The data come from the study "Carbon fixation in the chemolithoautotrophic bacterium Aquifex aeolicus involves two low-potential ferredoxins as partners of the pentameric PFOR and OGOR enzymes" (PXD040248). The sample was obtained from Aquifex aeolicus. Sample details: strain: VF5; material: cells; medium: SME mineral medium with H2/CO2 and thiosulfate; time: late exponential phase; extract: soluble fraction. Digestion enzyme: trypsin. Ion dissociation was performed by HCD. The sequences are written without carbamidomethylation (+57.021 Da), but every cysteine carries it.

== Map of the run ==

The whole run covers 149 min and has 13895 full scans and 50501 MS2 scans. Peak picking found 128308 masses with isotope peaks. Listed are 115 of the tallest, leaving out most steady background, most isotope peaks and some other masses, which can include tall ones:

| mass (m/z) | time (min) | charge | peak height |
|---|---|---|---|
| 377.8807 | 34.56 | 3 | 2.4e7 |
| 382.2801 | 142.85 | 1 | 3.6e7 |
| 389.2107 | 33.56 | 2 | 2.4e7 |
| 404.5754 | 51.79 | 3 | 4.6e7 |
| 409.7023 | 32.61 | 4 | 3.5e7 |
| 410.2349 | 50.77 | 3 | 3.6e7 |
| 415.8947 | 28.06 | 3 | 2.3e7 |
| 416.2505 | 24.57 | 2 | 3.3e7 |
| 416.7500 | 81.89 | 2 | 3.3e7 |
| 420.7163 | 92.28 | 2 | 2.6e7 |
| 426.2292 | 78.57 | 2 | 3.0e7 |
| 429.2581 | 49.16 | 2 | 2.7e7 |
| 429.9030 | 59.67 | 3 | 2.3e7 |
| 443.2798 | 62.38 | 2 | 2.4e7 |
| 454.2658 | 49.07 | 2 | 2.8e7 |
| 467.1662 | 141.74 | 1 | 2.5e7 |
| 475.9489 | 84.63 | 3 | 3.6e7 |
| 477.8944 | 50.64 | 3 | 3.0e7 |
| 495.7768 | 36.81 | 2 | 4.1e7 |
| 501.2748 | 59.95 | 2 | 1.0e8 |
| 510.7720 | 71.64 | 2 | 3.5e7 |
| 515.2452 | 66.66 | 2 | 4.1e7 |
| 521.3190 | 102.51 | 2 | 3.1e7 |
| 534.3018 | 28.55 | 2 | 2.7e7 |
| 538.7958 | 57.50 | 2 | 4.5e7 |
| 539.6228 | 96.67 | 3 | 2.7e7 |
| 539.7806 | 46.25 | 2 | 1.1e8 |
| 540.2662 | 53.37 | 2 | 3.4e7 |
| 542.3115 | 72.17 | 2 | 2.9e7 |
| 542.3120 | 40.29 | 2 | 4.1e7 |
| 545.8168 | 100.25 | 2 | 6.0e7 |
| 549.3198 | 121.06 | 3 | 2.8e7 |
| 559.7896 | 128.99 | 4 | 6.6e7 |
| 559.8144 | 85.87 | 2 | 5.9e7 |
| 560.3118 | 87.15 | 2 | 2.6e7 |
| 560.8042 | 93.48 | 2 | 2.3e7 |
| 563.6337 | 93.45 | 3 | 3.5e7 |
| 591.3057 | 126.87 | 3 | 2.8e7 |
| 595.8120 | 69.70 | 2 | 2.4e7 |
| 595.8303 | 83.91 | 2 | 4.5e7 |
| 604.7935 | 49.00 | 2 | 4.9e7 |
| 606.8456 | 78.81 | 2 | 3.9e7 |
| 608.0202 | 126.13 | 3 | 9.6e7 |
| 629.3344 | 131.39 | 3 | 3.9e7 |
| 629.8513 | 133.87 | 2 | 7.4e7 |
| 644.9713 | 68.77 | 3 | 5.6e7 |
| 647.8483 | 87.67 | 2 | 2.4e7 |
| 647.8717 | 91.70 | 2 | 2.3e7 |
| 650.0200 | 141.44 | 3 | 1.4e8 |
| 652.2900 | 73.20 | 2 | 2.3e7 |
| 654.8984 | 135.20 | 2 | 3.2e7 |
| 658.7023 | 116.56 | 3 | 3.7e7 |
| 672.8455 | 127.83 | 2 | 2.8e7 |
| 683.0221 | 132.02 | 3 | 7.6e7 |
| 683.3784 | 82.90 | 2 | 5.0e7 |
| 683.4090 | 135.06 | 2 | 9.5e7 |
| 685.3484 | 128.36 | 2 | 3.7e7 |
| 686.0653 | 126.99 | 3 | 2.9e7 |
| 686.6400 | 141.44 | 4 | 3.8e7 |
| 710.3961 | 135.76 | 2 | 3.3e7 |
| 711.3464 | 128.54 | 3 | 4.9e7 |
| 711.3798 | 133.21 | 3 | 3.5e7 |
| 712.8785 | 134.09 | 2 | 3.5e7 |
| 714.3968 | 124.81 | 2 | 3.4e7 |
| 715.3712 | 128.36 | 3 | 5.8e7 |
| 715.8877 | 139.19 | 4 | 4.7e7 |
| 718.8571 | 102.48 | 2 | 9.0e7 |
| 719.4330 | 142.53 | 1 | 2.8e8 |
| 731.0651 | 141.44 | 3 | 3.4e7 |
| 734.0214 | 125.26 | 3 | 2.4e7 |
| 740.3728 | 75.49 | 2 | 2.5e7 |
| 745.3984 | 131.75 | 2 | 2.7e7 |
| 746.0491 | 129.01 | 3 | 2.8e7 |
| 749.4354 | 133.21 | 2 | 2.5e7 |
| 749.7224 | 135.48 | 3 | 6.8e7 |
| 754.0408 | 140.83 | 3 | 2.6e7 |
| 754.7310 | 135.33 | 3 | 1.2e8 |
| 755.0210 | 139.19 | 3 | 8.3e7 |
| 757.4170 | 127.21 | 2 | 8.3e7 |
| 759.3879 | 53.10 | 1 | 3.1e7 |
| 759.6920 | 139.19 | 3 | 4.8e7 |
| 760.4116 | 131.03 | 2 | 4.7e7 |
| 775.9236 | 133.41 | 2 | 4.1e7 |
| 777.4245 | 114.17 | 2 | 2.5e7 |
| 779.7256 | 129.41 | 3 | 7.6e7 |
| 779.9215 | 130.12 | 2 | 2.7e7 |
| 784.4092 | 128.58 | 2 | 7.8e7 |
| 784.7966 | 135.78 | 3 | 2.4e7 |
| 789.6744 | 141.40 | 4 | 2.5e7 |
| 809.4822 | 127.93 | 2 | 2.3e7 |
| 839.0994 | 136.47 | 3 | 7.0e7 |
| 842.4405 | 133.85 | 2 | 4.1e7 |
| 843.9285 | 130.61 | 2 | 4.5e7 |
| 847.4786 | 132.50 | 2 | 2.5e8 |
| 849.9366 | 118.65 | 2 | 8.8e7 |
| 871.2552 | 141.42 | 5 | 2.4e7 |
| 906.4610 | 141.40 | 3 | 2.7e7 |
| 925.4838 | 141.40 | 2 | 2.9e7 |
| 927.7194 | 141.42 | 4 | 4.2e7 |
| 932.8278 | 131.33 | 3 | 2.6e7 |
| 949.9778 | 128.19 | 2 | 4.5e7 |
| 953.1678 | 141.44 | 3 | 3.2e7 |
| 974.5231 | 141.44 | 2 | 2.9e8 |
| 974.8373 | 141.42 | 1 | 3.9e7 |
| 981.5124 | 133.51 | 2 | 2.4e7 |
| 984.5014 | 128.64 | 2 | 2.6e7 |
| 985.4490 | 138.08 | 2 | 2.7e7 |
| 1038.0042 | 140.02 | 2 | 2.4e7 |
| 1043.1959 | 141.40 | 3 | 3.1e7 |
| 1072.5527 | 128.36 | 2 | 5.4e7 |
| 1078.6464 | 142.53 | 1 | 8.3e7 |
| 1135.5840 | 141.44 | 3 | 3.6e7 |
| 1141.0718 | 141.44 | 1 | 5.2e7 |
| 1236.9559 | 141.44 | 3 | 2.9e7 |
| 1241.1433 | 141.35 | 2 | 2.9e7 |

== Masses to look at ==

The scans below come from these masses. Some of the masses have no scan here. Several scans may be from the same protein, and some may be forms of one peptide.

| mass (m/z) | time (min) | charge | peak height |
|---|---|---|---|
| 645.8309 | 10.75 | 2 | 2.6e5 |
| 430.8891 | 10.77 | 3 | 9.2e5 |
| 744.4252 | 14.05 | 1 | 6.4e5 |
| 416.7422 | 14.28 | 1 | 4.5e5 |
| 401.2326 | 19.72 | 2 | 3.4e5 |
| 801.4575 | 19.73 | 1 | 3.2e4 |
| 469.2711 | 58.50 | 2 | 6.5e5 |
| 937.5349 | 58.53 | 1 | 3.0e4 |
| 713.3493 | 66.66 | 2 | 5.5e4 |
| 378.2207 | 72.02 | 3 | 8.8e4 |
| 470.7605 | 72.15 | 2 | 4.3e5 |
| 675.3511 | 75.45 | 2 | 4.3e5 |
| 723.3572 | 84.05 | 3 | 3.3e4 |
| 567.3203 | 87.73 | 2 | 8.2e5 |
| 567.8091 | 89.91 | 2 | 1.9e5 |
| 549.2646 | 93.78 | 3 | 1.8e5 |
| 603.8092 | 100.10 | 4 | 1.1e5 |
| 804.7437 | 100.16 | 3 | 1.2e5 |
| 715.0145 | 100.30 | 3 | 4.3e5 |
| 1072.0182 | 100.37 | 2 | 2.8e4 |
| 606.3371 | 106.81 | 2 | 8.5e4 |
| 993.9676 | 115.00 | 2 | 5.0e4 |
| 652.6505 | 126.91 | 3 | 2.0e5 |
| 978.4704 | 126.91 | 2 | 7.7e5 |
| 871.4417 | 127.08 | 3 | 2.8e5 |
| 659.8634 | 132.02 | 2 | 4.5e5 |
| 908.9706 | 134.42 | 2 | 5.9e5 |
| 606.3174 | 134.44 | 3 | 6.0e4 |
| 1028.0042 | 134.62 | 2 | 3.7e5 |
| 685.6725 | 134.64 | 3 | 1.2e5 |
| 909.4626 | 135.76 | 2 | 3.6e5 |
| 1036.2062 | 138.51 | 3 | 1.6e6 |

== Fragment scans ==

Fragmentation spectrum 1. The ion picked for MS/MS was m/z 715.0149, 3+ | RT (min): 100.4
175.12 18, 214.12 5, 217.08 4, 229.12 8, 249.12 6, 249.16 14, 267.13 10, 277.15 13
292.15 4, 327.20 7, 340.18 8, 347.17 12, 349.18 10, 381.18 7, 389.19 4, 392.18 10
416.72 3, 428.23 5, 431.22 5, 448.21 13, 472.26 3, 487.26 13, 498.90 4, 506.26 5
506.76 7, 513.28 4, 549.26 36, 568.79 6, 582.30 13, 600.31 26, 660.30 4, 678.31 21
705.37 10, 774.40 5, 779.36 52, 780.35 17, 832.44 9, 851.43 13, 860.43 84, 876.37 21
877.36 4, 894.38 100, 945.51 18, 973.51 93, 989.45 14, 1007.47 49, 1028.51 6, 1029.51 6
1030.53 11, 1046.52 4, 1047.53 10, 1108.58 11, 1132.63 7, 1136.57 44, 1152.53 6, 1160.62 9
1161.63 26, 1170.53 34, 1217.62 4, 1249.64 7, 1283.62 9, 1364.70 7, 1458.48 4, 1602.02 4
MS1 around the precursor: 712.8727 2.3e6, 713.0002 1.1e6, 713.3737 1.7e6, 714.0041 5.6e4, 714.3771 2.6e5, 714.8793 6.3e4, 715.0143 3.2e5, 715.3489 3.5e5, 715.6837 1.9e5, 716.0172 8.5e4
Putative peptide: RLENSPYLYLDTETTGDR, probability 99%
Identified fragments: 175.12 = y1 | 347.17 = y3 | 448.21 = y4 | 549.26 = y5 | 678.31 = y6 | 779.36 = y7 | 894.38 = y8 | 1007.47 = y9 | 1170.53 = y10 | 1283.62 = y11 | 600.31 = b5 | 349.18 = b6++ | 860.43 = b7 | 973.51 = b8 | 487.26 = b8++ | 1136.57 = b9 | 568.79 = b9++ | 660.30 = y6-H2O | 381.18 = y7-H2O++ | 876.37 = y8-H2O | 877.36 = y8-NH3 | 989.45 = y9-H2O | 1152.53 = y10-H2O | 582.30 = b5-H2O | 340.18 = b6-H2O++ | 832.44 = a7 | 945.51 = a8 | 1108.58 = a9 | 217.08 = int DT | 229.12 = int LD | 249.16 = int YL-CO | 277.15 = int YL | 392.18 = int YLD

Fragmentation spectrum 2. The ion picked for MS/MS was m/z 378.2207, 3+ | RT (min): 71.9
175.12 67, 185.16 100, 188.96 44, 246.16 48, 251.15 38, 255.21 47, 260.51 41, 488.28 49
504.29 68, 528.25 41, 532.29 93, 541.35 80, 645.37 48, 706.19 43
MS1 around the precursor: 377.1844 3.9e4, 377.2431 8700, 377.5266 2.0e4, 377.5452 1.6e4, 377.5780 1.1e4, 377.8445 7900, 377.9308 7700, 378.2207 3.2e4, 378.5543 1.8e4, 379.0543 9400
Putative peptide: FREVLEIAR, probability 99%
Identified fragments: 175.12 = y1 | 246.16 = y2 | 488.28 = y4 | 532.29 = b4 | 645.37 = b5 | 504.29 = a4

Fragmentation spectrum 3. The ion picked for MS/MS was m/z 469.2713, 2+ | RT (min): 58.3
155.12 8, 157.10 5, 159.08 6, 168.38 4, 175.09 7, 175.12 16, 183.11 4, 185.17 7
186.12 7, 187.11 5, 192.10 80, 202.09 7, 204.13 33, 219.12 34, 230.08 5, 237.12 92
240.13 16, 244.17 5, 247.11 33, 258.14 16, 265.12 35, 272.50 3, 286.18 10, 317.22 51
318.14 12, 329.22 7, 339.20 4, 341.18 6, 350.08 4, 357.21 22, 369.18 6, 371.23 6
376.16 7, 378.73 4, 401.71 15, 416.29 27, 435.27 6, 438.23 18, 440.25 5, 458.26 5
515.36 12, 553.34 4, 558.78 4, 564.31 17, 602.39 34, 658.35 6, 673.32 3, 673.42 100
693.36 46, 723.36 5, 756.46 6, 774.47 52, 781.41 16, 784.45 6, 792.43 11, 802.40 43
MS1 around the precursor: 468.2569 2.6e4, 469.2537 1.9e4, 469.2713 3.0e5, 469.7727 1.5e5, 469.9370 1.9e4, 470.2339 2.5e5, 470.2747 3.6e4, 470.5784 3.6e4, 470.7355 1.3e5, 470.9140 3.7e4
Putative peptide: YTASVVLGK, probability 99%
Identified fragments: 204.13 = y2 | 317.22 = y3 | 416.29 = y4 | 515.36 = y5 | 602.39 = y6 | 673.42 = y7 | 774.47 = y8 | 265.12 = b2 | 186.12 = y2-H2O | 187.11 = y2-NH3 | 756.46 = y8-H2O | 247.11 = b2-H2O | 318.14 = b3-H2O | 237.12 = a2 | 159.08 = int AS | 240.13 = int ASV-H2O | 258.14 = int ASV | 286.18 = int SVV | 357.21 = int ASVV
Likely interfering peptide: M(+15.99)VEEFIR/2 at m/z 470.23, with 175.12 = y1 | 376.16 = b3 | 435.27 = y3 | 564.31 = y4 | 693.36 = y5 | 792.43 = y6

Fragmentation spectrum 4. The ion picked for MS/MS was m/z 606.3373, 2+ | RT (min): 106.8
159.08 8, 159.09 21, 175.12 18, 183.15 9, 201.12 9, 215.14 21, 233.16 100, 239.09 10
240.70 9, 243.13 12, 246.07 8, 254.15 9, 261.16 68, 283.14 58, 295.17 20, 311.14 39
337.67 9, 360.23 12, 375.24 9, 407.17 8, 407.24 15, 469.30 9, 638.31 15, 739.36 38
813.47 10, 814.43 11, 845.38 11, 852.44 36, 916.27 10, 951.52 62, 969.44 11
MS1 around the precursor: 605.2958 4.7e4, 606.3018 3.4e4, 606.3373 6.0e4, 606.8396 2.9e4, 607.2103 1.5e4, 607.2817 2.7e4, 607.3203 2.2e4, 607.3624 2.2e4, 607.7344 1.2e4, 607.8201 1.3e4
Putative peptide: FIVITGYGDVK, probability 90%
Identified fragments: 638.31 = y6 | 739.36 = y7 | 852.44 = y8 | 951.52 = y9 | 261.16 = b2 | 360.23 = b3 | 233.16 = a2 | 215.14 = int IT

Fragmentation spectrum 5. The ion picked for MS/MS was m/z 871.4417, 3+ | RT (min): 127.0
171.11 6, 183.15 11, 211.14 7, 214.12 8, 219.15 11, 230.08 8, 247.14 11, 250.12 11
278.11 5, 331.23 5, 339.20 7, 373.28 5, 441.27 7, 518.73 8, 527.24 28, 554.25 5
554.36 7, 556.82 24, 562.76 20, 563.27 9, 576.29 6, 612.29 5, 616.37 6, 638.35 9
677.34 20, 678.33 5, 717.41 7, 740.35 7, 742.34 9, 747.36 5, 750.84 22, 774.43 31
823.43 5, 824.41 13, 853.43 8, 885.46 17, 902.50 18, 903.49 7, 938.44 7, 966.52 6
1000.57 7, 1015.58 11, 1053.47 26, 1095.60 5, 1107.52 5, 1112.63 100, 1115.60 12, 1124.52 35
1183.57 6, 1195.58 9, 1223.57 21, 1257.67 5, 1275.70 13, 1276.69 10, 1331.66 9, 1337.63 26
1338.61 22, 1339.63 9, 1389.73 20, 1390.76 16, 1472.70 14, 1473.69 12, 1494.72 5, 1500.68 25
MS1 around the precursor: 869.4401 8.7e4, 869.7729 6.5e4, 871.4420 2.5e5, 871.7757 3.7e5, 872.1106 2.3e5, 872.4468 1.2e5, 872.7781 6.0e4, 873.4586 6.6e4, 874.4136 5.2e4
Putative peptide: RFSANTFNDAVNYPIQGTGADLLK, probability 99%
Identified fragments: 373.28 = y3 | 616.37 = y6 | 717.41 = y7 | 774.43 = y8 | 902.50 = y9 | 1015.58 = y10 | 1112.63 = y11 | 556.82 = y11++ | 1275.70 = y12 | 638.35 = y12++ | 1389.73 = y13 | 576.29 = b5 | 677.34 = b6 | 824.41 = b7 | 938.44 = b8 | 1053.47 = b9 | 527.24 = b9++ | 1124.52 = b10 | 562.76 = b10++ | 1223.57 = b11 | 612.29 = b11++ | 1337.63 = b12 | 1500.68 = b13 | 750.84 = b13++ | 885.46 = y9-NH3 | 1095.60 = y11-NH3 | 1257.67 = y12-H2O | 518.73 = b9-NH3++ | 554.25 = b10-NH3++ | 742.34 = b13-NH3++ | 1195.58 = a11 | 171.11 = int AV | 183.15 = int PI-CO | 211.14 = int PI | 214.12 = int VN | 230.08 = int ND | 250.12 = int NY-CO | 278.11 = int NY | 339.20 = int PIQ

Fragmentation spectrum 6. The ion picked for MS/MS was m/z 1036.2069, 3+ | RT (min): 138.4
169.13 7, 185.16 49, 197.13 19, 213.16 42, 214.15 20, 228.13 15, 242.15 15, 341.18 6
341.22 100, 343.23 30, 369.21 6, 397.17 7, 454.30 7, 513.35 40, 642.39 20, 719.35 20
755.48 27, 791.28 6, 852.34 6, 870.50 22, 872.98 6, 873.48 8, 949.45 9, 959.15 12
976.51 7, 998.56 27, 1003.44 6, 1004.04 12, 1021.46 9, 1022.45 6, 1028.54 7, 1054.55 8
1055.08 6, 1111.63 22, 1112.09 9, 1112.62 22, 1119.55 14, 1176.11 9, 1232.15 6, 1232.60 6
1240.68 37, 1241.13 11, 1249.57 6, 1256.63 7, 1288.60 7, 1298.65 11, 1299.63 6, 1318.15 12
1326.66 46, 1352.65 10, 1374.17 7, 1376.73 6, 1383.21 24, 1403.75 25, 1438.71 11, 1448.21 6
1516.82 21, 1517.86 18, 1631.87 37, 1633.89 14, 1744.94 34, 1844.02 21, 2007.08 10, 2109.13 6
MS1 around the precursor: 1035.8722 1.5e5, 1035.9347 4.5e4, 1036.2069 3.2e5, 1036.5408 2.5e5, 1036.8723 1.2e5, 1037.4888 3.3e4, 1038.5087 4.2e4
Putative peptide: LVQIGDEENTYVIDLYEIQDIEPLRK picked at isotope +1, probability 99%
Identified fragments: 513.35 = y4 | 642.39 = y5 | 755.48 = y6 | 870.50 = y7 | 998.56 = y8 | 1111.63 = y9 | 1240.68 = y10 | 1403.75 = y11 | 1516.82 = y12 | 1631.87 = y13 | 1744.94 = y14 | 872.98 = y14++ | 1844.02 = y15 | 2007.08 = y16 | 1004.04 = y16++ | 1054.55 = y17++ | 1176.11 = y19++ | 1326.66 = y22++ | 1383.21 = y23++ | 213.16 = b2 | 341.22 = b3 | 454.30 = b4 | 1318.15 = y22-NH3++ | 1438.71 = y24-NH3++ | 185.16 = a2 | 214.15 = int QI-CO | 228.13 = int VQ | 242.15 = int QI | 873.48 = y14++ 13C

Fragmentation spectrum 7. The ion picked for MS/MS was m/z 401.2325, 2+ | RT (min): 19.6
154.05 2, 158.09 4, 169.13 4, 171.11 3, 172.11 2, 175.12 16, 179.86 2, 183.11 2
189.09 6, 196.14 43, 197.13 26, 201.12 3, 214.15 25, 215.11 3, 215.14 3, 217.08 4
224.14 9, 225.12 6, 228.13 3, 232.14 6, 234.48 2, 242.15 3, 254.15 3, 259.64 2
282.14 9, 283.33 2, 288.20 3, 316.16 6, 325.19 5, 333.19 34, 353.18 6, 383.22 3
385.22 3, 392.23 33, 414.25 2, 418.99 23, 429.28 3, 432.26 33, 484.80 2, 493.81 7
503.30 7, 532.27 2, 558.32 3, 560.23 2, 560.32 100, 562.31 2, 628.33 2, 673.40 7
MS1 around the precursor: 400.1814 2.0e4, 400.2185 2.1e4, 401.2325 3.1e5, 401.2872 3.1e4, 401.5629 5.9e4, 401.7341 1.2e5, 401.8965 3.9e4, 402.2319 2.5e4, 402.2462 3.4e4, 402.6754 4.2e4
Putative peptide: QIGAVTGR, probability 99%
Identified fragments: 175.12 = y1 | 232.14 = y2 | 333.19 = y3 | 432.26 = y4 | 503.30 = y5 | 560.32 = y6 | 673.40 = y7 | 242.15 = b2 | 158.09 = y1-NH3 | 215.11 = y2-NH3 | 316.16 = y3-NH3 | 414.25 = y4-H2O | 224.14 = b2-H2O | 225.12 = b2-NH3 | 282.14 = b3-NH3 | 353.18 = b4-NH3 | 214.15 = a2 | 392.23 = parent-H2O++ | 171.11 = int IG | 183.11 = int VT-H2O | 201.12 = int VT | 228.13 = int GAV

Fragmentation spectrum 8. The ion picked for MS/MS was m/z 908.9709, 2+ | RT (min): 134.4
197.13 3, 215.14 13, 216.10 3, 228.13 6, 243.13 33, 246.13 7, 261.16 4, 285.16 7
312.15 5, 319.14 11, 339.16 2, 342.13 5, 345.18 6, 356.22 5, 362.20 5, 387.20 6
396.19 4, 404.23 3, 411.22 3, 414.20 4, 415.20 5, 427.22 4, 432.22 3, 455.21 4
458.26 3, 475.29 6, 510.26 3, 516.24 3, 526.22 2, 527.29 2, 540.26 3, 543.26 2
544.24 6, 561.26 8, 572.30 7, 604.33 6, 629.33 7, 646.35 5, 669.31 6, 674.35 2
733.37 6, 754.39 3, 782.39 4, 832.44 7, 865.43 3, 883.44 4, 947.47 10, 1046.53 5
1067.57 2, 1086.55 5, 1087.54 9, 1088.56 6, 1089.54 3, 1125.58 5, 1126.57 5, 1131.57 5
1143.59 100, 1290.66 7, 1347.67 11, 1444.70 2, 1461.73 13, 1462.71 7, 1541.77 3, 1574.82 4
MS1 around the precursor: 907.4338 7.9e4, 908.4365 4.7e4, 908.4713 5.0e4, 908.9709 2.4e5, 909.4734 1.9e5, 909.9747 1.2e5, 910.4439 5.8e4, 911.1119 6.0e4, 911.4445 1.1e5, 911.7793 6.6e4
Putative peptide: LEINGFPVDVEELTNK, probability 99%
Identified fragments: 261.16 = y2 | 362.20 = y3 | 475.29 = y4 | 604.33 = y5 | 733.37 = y6 | 832.44 = y7 | 947.47 = y8 | 1046.53 = y9 | 1143.59 = y10 | 572.30 = y10++ | 1290.66 = y11 | 1347.67 = y12 | 1461.73 = y13 | 1574.82 = y14 | 243.13 = b2 | 356.22 = b3 | 527.29 = b5 | 674.35 = b6 | 345.18 = y3-NH3 | 458.26 = y4-NH3 | 1125.58 = y10-H2O | 1126.57 = y10-NH3 | 1444.70 = y13-NH3 | 510.26 = b5-NH3 | 754.39 = b7-NH3 | 215.14 = a2 | 646.35 = a6 | 197.13 = int PV | 216.10 = int TN | 228.13 = int IN | 285.16 = int ING | 312.15 = int PVD | 319.14 = int NGF | 411.22 = int PVDV | 414.20 = int EING | 432.22 = int INGF | 540.26 = int PVDVE | 669.31 = int PVDVEE

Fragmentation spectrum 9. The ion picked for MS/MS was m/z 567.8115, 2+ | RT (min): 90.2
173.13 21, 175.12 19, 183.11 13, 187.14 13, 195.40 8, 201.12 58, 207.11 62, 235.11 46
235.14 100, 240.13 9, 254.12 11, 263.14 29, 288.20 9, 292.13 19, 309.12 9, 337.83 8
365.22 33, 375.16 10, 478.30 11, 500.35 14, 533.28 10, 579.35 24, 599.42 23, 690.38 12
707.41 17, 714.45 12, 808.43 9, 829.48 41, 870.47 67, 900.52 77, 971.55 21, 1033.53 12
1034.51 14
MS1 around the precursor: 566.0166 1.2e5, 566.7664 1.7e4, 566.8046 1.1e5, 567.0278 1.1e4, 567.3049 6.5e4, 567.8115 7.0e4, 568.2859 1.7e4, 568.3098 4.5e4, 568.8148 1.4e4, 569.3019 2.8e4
Putative peptide: YAAN(+0.98)DVIVLR, probability 99%
Identified fragments: 175.12 = y1 | 288.20 = y2 | 500.35 = y4 | 599.42 = y5 | 714.45 = y6 | 829.48 = y7 | 900.52 = y8 | 971.55 = y9 | 235.11 = b2 | 207.11 = a2

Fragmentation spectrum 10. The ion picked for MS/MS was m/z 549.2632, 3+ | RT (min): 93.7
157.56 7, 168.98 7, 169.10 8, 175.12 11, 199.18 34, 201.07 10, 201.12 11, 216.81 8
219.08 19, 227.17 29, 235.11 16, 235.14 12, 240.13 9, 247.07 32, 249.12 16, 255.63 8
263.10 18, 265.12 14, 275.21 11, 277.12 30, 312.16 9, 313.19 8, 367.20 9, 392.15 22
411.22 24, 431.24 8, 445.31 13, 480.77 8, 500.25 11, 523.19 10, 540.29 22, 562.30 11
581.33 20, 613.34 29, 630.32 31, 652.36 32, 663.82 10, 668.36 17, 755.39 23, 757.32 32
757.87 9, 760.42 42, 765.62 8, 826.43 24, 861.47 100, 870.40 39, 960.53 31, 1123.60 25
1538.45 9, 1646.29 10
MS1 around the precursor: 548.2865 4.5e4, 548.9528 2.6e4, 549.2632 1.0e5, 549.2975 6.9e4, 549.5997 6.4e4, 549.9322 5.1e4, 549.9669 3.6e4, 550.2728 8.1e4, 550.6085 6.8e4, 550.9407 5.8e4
Putative peptide: MDFEYVTGEEGLKK, probability 99%
Identified fragments: 275.21 = y2 | 445.31 = y4 | 760.42 = y7 | 861.47 = y8 | 431.24 = y8++ | 960.53 = y9 | 480.77 = y9++ | 1123.60 = y10 | 562.30 = y10++ | 757.87 = y13++ | 247.07 = b2 | 523.19 = b4 | 219.08 = a2 | 392.15 = int DFE
Likely interfering peptide: APDVVVAPAASGSLYTK/3 at m/z 549.30, with 169.10 = b2 | 411.22 = y3 | 581.33 = b6 | 652.36 = b7 | 668.36 = y6 | 826.43 = y8

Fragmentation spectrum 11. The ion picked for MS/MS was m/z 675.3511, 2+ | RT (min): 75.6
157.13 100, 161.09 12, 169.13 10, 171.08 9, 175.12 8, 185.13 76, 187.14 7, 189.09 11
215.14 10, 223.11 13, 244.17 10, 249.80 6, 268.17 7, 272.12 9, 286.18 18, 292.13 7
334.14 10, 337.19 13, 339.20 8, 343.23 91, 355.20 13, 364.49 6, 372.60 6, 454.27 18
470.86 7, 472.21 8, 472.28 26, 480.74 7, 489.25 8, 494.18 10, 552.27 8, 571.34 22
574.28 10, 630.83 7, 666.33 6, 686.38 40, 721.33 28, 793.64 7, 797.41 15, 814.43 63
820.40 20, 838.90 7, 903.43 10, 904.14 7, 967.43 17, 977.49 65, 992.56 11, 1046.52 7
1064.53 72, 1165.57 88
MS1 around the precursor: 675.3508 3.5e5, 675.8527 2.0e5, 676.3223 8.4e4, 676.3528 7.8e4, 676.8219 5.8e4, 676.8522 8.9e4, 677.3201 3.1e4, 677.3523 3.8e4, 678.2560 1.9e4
Putative peptide: ALTSYQDVEPVK, probability 99%
Identified fragments: 343.23 = y3 | 472.28 = y4 | 571.34 = y5 | 686.38 = y6 | 814.43 = y7 | 977.49 = y8 | 489.25 = y8++ | 1064.53 = y9 | 1165.57 = y10 | 185.13 = b2 | 286.18 = b3 | 454.27 = y4-H2O | 797.41 = y7-NH3 | 480.74 = y8-NH3++ | 1046.52 = y9-H2O | 574.28 = y10-H2O++ | 630.83 = y11-H2O++ | 268.17 = b3-H2O | 355.20 = b4-H2O | 157.13 = a2 | 161.09 = int TS-CO | 171.08 = int TS-H2O | 187.14 = int LT-CO | 189.09 = int TS | 215.14 = int LT | 292.13 = int YQ | 472.21 = int QDVE
Likely interfering peptide: VDGIM(+15.99)VGCETVR/2 at m/z 676.32, with 175.12 = y1 | 272.12 = b3 | 721.33 = y6 | 820.40 = y7 | 967.43 = y8

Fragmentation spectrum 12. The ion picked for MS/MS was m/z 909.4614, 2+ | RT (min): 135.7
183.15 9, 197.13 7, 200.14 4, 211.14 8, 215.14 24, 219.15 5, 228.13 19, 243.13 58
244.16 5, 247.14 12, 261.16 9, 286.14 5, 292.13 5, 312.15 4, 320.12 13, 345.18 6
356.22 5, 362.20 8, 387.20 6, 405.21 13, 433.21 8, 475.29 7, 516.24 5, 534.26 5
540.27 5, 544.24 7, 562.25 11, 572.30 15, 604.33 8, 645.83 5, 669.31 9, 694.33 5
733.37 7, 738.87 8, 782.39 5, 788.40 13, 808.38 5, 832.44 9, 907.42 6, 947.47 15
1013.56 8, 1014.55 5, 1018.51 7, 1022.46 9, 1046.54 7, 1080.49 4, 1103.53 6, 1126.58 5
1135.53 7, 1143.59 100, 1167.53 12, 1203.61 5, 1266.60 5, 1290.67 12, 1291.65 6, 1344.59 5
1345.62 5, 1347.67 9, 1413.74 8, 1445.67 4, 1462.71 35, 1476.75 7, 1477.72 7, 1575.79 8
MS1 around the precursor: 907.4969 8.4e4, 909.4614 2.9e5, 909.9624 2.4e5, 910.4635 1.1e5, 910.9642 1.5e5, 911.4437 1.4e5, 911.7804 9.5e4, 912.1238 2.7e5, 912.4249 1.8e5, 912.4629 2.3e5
Against scan 8, the neutral mass is about 0.98 Da heavier. Shared peaks include that scan's y6, y7, y8, y9, y10, y10++, y11 and y12. Shifted by that mass: scan 8's y13 to 1462.71, y14 to 1575.79.
Putative peptide: LEIN(+0.98)GFPVDVEELTNK, probability 99%
Identified fragments: 261.16 = y2 | 362.20 = y3 | 475.29 = y4 | 604.33 = y5 | 733.37 = y6 | 832.44 = y7 | 947.47 = y8 | 1046.54 = y9 | 1143.59 = y10 | 572.30 = y10++ | 1290.67 = y11 | 645.83 = y11++ | 1347.67 = y12 | 1462.71 = y13 | 1575.79 = y14 | 788.40 = y14++ | 243.13 = b2 | 356.22 = b3 | 345.18 = y3-NH3 | 1445.67 = y13-NH3 | 215.14 = a2 | 197.13 = int PV | 286.14 = int IN(+0.98)G | 312.15 = int PVD | 320.12 = int N(+0.98)GF | 433.21 = int IN(+0.98)GF | 540.27 = int PVDVE | 669.31 = int PVDVEE

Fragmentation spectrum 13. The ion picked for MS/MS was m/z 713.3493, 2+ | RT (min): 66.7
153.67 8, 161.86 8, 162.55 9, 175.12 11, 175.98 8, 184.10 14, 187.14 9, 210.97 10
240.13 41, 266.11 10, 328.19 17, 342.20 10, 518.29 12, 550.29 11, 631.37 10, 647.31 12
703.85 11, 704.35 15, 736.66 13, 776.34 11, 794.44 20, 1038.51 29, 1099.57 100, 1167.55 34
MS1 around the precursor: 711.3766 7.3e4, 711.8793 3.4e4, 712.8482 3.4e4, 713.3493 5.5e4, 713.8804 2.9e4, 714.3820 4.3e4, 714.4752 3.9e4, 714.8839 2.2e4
Putative peptide: EKEEDYLLETR picked at isotope +1, probability 99%
Identified fragments: 175.12 = y1 | 518.29 = y4 | 631.37 = y5 | 794.44 = y6 | 1038.51 = y8 | 1167.55 = y9 | 240.13 = b2-H2O | 703.85 = parent-H2O++ | 704.35 = parent-H2O++ 13C

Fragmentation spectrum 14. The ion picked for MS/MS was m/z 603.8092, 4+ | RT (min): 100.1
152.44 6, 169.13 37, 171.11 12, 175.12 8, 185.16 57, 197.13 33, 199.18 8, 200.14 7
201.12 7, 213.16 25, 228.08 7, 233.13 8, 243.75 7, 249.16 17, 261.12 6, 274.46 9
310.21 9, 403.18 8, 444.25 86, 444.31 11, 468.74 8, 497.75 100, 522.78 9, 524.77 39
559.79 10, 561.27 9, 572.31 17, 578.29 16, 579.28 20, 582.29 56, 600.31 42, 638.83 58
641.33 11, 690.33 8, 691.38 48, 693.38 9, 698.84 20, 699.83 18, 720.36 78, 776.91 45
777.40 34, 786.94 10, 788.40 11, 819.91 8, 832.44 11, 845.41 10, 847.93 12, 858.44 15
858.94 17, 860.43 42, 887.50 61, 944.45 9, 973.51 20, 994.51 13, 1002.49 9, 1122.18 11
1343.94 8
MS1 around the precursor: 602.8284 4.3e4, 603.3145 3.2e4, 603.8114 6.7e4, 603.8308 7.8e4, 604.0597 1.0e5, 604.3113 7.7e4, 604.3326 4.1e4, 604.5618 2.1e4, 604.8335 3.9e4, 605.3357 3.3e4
Against scan 1, this peptide measures about 269.18 Da heavier. Shared peaks include that scan's b5, b7, b8 and y1.
Putative peptide: RLENSPYLYLDTETTGDRIR, probability 90%
Identified fragments: 175.12 = y1 | 444.31 = y3 | 524.77 = y9++ | 582.29 = y10++ | 638.83 = y11++ | 720.36 = y12++ | 776.91 = y13++ | 858.44 = y14++ | 600.31 = b5 | 860.43 = b7 | 973.51 = b8 | 559.79 = b9-H2O++ | 832.44 = a7 | 858.94 = y14++ 13C

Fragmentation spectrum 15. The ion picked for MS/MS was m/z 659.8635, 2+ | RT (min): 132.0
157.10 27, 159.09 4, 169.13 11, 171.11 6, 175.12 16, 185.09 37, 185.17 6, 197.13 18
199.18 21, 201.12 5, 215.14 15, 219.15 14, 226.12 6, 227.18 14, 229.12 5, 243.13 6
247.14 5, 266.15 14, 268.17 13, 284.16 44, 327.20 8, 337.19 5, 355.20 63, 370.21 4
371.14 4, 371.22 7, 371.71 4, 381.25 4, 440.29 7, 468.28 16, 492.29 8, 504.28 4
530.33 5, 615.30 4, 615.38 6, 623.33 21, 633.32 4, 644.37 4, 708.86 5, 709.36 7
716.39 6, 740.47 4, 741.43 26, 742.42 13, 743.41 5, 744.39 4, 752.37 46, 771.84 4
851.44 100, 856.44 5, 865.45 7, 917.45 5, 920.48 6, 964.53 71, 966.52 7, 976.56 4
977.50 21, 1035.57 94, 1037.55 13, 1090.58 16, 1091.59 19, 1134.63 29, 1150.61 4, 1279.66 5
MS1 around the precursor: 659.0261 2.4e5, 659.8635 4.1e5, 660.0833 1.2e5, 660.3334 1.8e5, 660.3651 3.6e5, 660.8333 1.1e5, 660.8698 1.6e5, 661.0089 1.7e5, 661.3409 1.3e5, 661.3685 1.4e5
Putative peptide: SPVAIVEMAFVR, probability 99%
Identified fragments: 175.12 = y1 | 492.29 = y4 | 623.33 = y5 | 752.37 = y6 | 851.44 = y7 | 964.53 = y8 | 1035.57 = y9 | 1134.63 = y10 | 185.09 = b2 | 284.16 = b3 | 355.20 = b4 | 468.28 = b5 | 266.15 = b3-H2O | 337.19 = b4-H2O | 157.10 = a2 | 327.20 = a4 | 440.29 = a5 | 169.13 = int PV-CO | 171.11 = int VA | 197.13 = int PV | 201.12 = int VE-CO | 219.15 = int FV-CO | 229.12 = int VE | 247.14 = int FV | 268.17 = int PVA | 381.25 = int PVAI

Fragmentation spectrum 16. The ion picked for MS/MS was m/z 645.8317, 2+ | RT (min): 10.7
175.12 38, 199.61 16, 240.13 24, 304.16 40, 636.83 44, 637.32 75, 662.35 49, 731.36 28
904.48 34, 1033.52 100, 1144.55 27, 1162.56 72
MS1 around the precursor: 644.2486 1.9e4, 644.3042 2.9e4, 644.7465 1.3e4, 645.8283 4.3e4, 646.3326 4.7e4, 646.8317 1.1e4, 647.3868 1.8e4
Putative peptide: KEEEITKEER, probability 99%
Identified fragments: 175.12 = y1 | 304.16 = y2 | 662.35 = y5 | 904.48 = y7 | 1033.52 = y8 | 1162.56 = y9 | 1144.55 = y9-H2O | 240.13 = b2-H2O | 636.83 = parent-H2O++ | 637.32 = parent-NH3++

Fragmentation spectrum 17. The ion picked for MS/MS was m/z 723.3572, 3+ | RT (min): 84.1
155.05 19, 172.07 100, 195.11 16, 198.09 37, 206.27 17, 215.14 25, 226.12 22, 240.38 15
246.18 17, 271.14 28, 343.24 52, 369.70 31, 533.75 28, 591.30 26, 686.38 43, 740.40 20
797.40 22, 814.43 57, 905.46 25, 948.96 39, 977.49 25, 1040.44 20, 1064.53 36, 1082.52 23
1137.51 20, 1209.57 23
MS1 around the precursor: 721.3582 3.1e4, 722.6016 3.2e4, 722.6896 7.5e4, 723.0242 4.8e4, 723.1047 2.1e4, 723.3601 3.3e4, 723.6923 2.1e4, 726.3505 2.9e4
Putative peptide: GNVSTDDKALTSYQDVEPVK picked at isotope +2, probability 90%
Identified fragments: 246.18 = y2 | 343.24 = y3 | 686.38 = y6 | 814.43 = y7 | 977.49 = y8 | 1064.53 = y9 | 172.07 = b2 | 271.14 = b3 | 797.40 = y7-NH3 | 155.05 = b2-NH3 | 215.14 = int LT

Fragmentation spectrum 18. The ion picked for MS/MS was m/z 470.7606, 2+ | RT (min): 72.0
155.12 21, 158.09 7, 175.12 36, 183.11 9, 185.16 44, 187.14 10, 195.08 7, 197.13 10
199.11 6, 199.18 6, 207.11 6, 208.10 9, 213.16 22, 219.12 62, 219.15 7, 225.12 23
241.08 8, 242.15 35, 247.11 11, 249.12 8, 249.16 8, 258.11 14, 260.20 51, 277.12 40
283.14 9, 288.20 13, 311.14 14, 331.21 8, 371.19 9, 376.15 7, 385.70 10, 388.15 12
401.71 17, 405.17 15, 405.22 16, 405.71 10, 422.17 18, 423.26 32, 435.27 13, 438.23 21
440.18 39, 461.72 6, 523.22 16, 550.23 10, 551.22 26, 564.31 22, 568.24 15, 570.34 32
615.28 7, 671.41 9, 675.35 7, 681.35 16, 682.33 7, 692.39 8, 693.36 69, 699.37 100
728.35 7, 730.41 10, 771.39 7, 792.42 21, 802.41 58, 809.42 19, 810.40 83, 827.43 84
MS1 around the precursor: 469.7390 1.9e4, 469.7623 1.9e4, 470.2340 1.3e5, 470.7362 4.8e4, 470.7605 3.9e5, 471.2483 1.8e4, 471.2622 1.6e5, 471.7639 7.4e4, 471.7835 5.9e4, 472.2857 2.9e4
Putative peptide: IQEFYIK, probability 99%
Identified fragments: 260.20 = y2 | 423.26 = y3 | 699.37 = y5 | 827.43 = y6 | 242.15 = b2 | 371.19 = b3 | 809.42 = y6-H2O | 810.40 = y6-NH3 | 405.22 = y6-H2O++ | 225.12 = b2-NH3 | 405.17 = int QEF | 422.17 = int EFY-H2O | 440.18 = int EFY | 568.24 = int QEFY
Likely interfering peptide: M(+15.99)VEEFIR/2 at m/z 470.23, with 175.12 = y1 | 247.11 = b2 | 288.20 = y2 | 376.15 = b3 | 564.31 = y4 | 693.36 = y5 | 792.42 = y6

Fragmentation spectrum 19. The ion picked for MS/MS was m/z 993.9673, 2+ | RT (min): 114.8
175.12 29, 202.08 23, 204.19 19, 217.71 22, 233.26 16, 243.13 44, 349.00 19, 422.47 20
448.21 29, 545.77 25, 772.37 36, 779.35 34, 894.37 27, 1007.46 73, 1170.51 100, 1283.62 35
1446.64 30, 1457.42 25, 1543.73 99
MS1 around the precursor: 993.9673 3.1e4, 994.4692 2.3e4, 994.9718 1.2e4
Against scan 1, the neutral mass is about 156.10 Da lighter. The peaks in common include scan 1's y1, y4, y7, y8, y9, y10 and y11.
Putative peptide: LENSPYLYLDTETTGDR, probability 99%
Identified fragments: 175.12 = y1 | 448.21 = y4 | 779.35 = y7 | 894.37 = y8 | 1007.46 = y9 | 1170.51 = y10 | 1283.62 = y11 | 1543.73 = y13 | 772.37 = y13++ | 243.13 = b2 | 202.08 = int NS

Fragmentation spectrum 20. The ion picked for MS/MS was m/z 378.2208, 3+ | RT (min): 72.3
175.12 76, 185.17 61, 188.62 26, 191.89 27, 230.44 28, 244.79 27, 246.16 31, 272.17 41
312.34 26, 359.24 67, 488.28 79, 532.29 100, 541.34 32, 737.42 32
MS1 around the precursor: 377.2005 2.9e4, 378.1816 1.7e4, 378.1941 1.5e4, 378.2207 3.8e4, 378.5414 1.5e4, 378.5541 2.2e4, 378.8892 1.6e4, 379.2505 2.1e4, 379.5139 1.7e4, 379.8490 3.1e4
Same precursor as scan 2 and at about the same time. Shared peaks include scan 2's b4, y1, y2 and y4.
Putative peptide: FREVLEIAR, probability 99%
Identified fragments: 175.12 = y1 | 246.16 = y2 | 359.24 = y3 | 488.28 = y4 | 532.29 = b4

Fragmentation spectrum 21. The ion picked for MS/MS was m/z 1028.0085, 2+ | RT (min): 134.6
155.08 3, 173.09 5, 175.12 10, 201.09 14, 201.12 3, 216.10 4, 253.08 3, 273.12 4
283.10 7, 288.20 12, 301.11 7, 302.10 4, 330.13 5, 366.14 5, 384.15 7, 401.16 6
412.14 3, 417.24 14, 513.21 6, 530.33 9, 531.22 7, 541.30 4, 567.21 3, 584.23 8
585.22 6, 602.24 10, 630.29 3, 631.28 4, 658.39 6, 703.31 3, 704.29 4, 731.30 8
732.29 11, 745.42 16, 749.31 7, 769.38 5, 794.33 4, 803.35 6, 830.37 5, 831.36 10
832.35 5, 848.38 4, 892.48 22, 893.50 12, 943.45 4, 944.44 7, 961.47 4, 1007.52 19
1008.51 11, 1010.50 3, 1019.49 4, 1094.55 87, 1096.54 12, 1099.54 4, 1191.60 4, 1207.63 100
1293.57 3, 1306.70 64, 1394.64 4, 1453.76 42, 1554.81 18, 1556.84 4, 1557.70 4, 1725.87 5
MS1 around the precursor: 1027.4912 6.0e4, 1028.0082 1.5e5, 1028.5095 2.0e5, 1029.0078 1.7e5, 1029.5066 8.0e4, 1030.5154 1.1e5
Putative peptide: AEEGNTFVISDFSQIELR, probability 99%
Identified fragments: 175.12 = y1 | 288.20 = y2 | 417.24 = y3 | 530.33 = y4 | 658.39 = y5 | 745.42 = y6 | 892.48 = y7 | 1007.52 = y8 | 1094.55 = y9 | 1207.63 = y10 | 1306.70 = y11 | 1453.76 = y12 | 1554.81 = y13 | 1725.87 = y15 | 201.09 = b2 | 330.13 = b3 | 602.24 = b6 | 749.31 = b7 | 848.38 = b8 | 961.47 = b9 | 584.23 = b6-H2O | 731.30 = b7-H2O | 732.29 = b7-NH3 | 830.37 = b8-H2O | 831.36 = b8-NH3 | 943.45 = b9-H2O | 944.44 = b9-NH3 | 1293.57 = b12-NH3 | 173.09 = a2 | 1019.49 = parent-NH3++ | 201.12 = int IS | 216.10 = int NT | 273.12 = int GNT | 283.10 = int EGN-H2O | 301.11 = int EGN

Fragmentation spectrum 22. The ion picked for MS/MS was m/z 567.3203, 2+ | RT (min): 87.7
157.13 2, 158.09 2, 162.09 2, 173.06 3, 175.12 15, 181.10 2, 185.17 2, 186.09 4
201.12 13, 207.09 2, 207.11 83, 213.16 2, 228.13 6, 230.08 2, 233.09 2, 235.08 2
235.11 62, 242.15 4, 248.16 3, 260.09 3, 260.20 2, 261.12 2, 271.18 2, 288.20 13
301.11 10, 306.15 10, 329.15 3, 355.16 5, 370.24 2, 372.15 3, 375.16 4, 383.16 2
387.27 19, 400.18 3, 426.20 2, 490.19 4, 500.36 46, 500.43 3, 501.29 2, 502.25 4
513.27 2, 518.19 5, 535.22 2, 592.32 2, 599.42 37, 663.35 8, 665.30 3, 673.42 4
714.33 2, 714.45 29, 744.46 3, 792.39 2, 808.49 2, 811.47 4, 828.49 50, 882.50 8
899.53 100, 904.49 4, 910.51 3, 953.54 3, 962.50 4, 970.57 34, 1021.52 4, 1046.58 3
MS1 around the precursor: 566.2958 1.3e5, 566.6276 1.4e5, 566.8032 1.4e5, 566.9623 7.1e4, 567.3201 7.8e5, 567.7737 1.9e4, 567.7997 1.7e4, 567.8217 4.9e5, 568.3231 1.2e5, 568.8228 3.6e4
Against scan 9, the neutral mass is about 0.98 Da lighter. The peaks in common include scan 9's b2, y1, y2, y4, y5 and y6. Shifted by that mass: that scan's y7 to 828.49, y8 to 899.53, y9 to 970.57.
Putative peptide: YAANDVIVLR, probability 99%
Identified fragments: 175.12 = y1 | 288.20 = y2 | 387.27 = y3 | 500.36 = y4 | 599.42 = y5 | 714.45 = y6 | 828.49 = y7 | 899.53 = y8 | 970.57 = y9 | 235.11 = b2 | 306.15 = b3 | 535.22 = b5 | 158.09 = y1-NH3 | 271.18 = y2-NH3 | 370.24 = y3-NH3 | 811.47 = y7-NH3 | 882.50 = y8-NH3 | 953.54 = y9-NH3 | 518.19 = b5-NH3 | 207.11 = a2 | 185.17 = int VI-CO | 186.09 = int AN | 213.16 = int VI | 230.08 = int ND | 301.11 = int AND | 329.15 = int NDV | 372.15 = int AAND | 400.18 = int ANDV

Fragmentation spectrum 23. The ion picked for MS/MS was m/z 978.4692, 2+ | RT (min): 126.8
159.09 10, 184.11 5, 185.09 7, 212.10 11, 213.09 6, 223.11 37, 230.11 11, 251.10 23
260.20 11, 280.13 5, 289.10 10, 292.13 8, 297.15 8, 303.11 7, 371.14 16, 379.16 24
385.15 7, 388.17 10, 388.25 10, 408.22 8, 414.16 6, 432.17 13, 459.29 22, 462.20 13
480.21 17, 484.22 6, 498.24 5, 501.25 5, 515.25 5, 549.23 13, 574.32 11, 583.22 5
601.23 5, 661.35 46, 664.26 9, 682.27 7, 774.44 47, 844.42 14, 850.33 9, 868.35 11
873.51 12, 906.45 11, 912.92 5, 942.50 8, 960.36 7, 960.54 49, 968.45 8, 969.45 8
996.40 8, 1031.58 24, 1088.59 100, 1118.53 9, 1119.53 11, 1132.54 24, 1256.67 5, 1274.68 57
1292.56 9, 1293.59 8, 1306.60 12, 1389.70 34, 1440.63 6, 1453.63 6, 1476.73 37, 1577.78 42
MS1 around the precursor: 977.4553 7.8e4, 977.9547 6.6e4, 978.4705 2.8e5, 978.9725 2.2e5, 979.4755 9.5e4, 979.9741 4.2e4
Putative peptide: SYQTSDWGASVLSDAQLK, probability 99%
Identified fragments: 260.20 = y2 | 388.25 = y3 | 459.29 = y4 | 574.32 = y5 | 661.35 = y6 | 774.44 = y7 | 873.51 = y8 | 960.54 = y9 | 1031.58 = y10 | 1088.59 = y11 | 1274.68 = y12 | 1389.70 = y13 | 1476.73 = y14 | 1577.78 = y15 | 251.10 = b2 | 379.16 = b3 | 480.21 = b4 | 682.27 = b6 | 868.35 = b7 | 996.40 = b9 | 1256.67 = y12-H2O | 844.42 = y16-H2O++ | 462.20 = b4-H2O | 549.23 = b5-H2O | 664.26 = b6-H2O | 850.33 = b7-H2O | 223.11 = a2 | 212.10 = int QT-H2O | 230.11 = int QT | 292.13 = int YQ | 432.17 = int QTSD | 159.09 = imm W

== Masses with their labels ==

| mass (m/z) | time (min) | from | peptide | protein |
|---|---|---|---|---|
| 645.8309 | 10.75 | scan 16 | KEEEITKEER | polA |
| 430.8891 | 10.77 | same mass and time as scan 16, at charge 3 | KEEEITKEER | polA |
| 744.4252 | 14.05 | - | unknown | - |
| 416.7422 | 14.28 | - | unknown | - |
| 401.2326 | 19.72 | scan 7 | QIGAVTGR | polA |
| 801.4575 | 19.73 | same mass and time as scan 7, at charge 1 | QIGAVTGR | polA |
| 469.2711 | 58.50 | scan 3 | YTASVVLGK | polA |
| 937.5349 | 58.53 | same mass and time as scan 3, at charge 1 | YTASVVLGK | polA |
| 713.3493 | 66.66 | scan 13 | EKEEDYLLETR picked at isotope +1 | ntrC3 |
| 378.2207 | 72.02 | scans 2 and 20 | FREVLEIAR | ntrC3 |
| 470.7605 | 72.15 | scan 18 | IQEFYIK | polA |
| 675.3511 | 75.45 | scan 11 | ALTSYQDVEPVK | polA |
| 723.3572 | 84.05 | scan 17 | GNVSTDDKALTSYQDVEPVK picked at isotope +2 | polA |
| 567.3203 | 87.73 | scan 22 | YAANDVIVLR | polA |
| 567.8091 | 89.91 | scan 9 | YAAN(+0.98)DVIVLR | polA |
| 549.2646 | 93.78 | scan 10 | MDFEYVTGEEGLKK | polA |
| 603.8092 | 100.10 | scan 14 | RLENSPYLYLDTETTGDRIR | polA |
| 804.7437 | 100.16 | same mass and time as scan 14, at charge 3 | RLENSPYLYLDTETTGDRIR | polA |
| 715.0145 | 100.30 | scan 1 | RLENSPYLYLDTETTGDR | polA |
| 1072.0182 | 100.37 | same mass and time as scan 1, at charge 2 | RLENSPYLYLDTETTGDR | polA |
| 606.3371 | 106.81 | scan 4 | FIVITGYGDVK | ntrC3 |
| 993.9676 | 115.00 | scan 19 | LENSPYLYLDTETTGDR | polA |
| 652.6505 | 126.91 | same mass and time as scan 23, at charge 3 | SYQTSDWGASVLSDAQLK | polA |
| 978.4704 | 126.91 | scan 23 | SYQTSDWGASVLSDAQLK | polA |
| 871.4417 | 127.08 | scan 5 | RFSANTFNDAVNYPIQGTGADLLK | polA |
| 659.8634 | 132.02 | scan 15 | SPVAIVEMAFVR | polA |
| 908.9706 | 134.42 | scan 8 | LEINGFPVDVEELTNK | polA |
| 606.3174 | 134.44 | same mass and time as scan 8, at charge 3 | LEINGFPVDVEELTNK | polA |
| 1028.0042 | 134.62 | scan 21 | AEEGNTFVISDFSQIELR | polA |
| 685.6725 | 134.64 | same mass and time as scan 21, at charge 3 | AEEGNTFVISDFSQIELR | polA |
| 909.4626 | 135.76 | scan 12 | LEIN(+0.98)GFPVDVEELTNK | polA |
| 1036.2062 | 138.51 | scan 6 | LVQIGDEENTYVIDLYEIQDIEPLRK picked at isotope +1 | polA |

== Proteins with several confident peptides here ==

- Scans 1, 3, 5, 6, 7, 8, 9, 10, 11, 12, 14, 15, 16, 17, 18, 19, 21, 22 and 23: 17 peptides of DNA polymerase I (polA, O67779). These scans cover residues 1-14, 18-63, 124-151, 185-196, 201-216, 228-234, 263-282, 315-322, 343-360, 384-402 and 478-501 of its 574 residues.
- Scans 2, 4, 13 and 20: 3 peptides of Transcriptional regulator (NtrC family) (ntrC3, O66596). These scans cover residues 71-81, 131-141 and 145-153 of its 448 residues.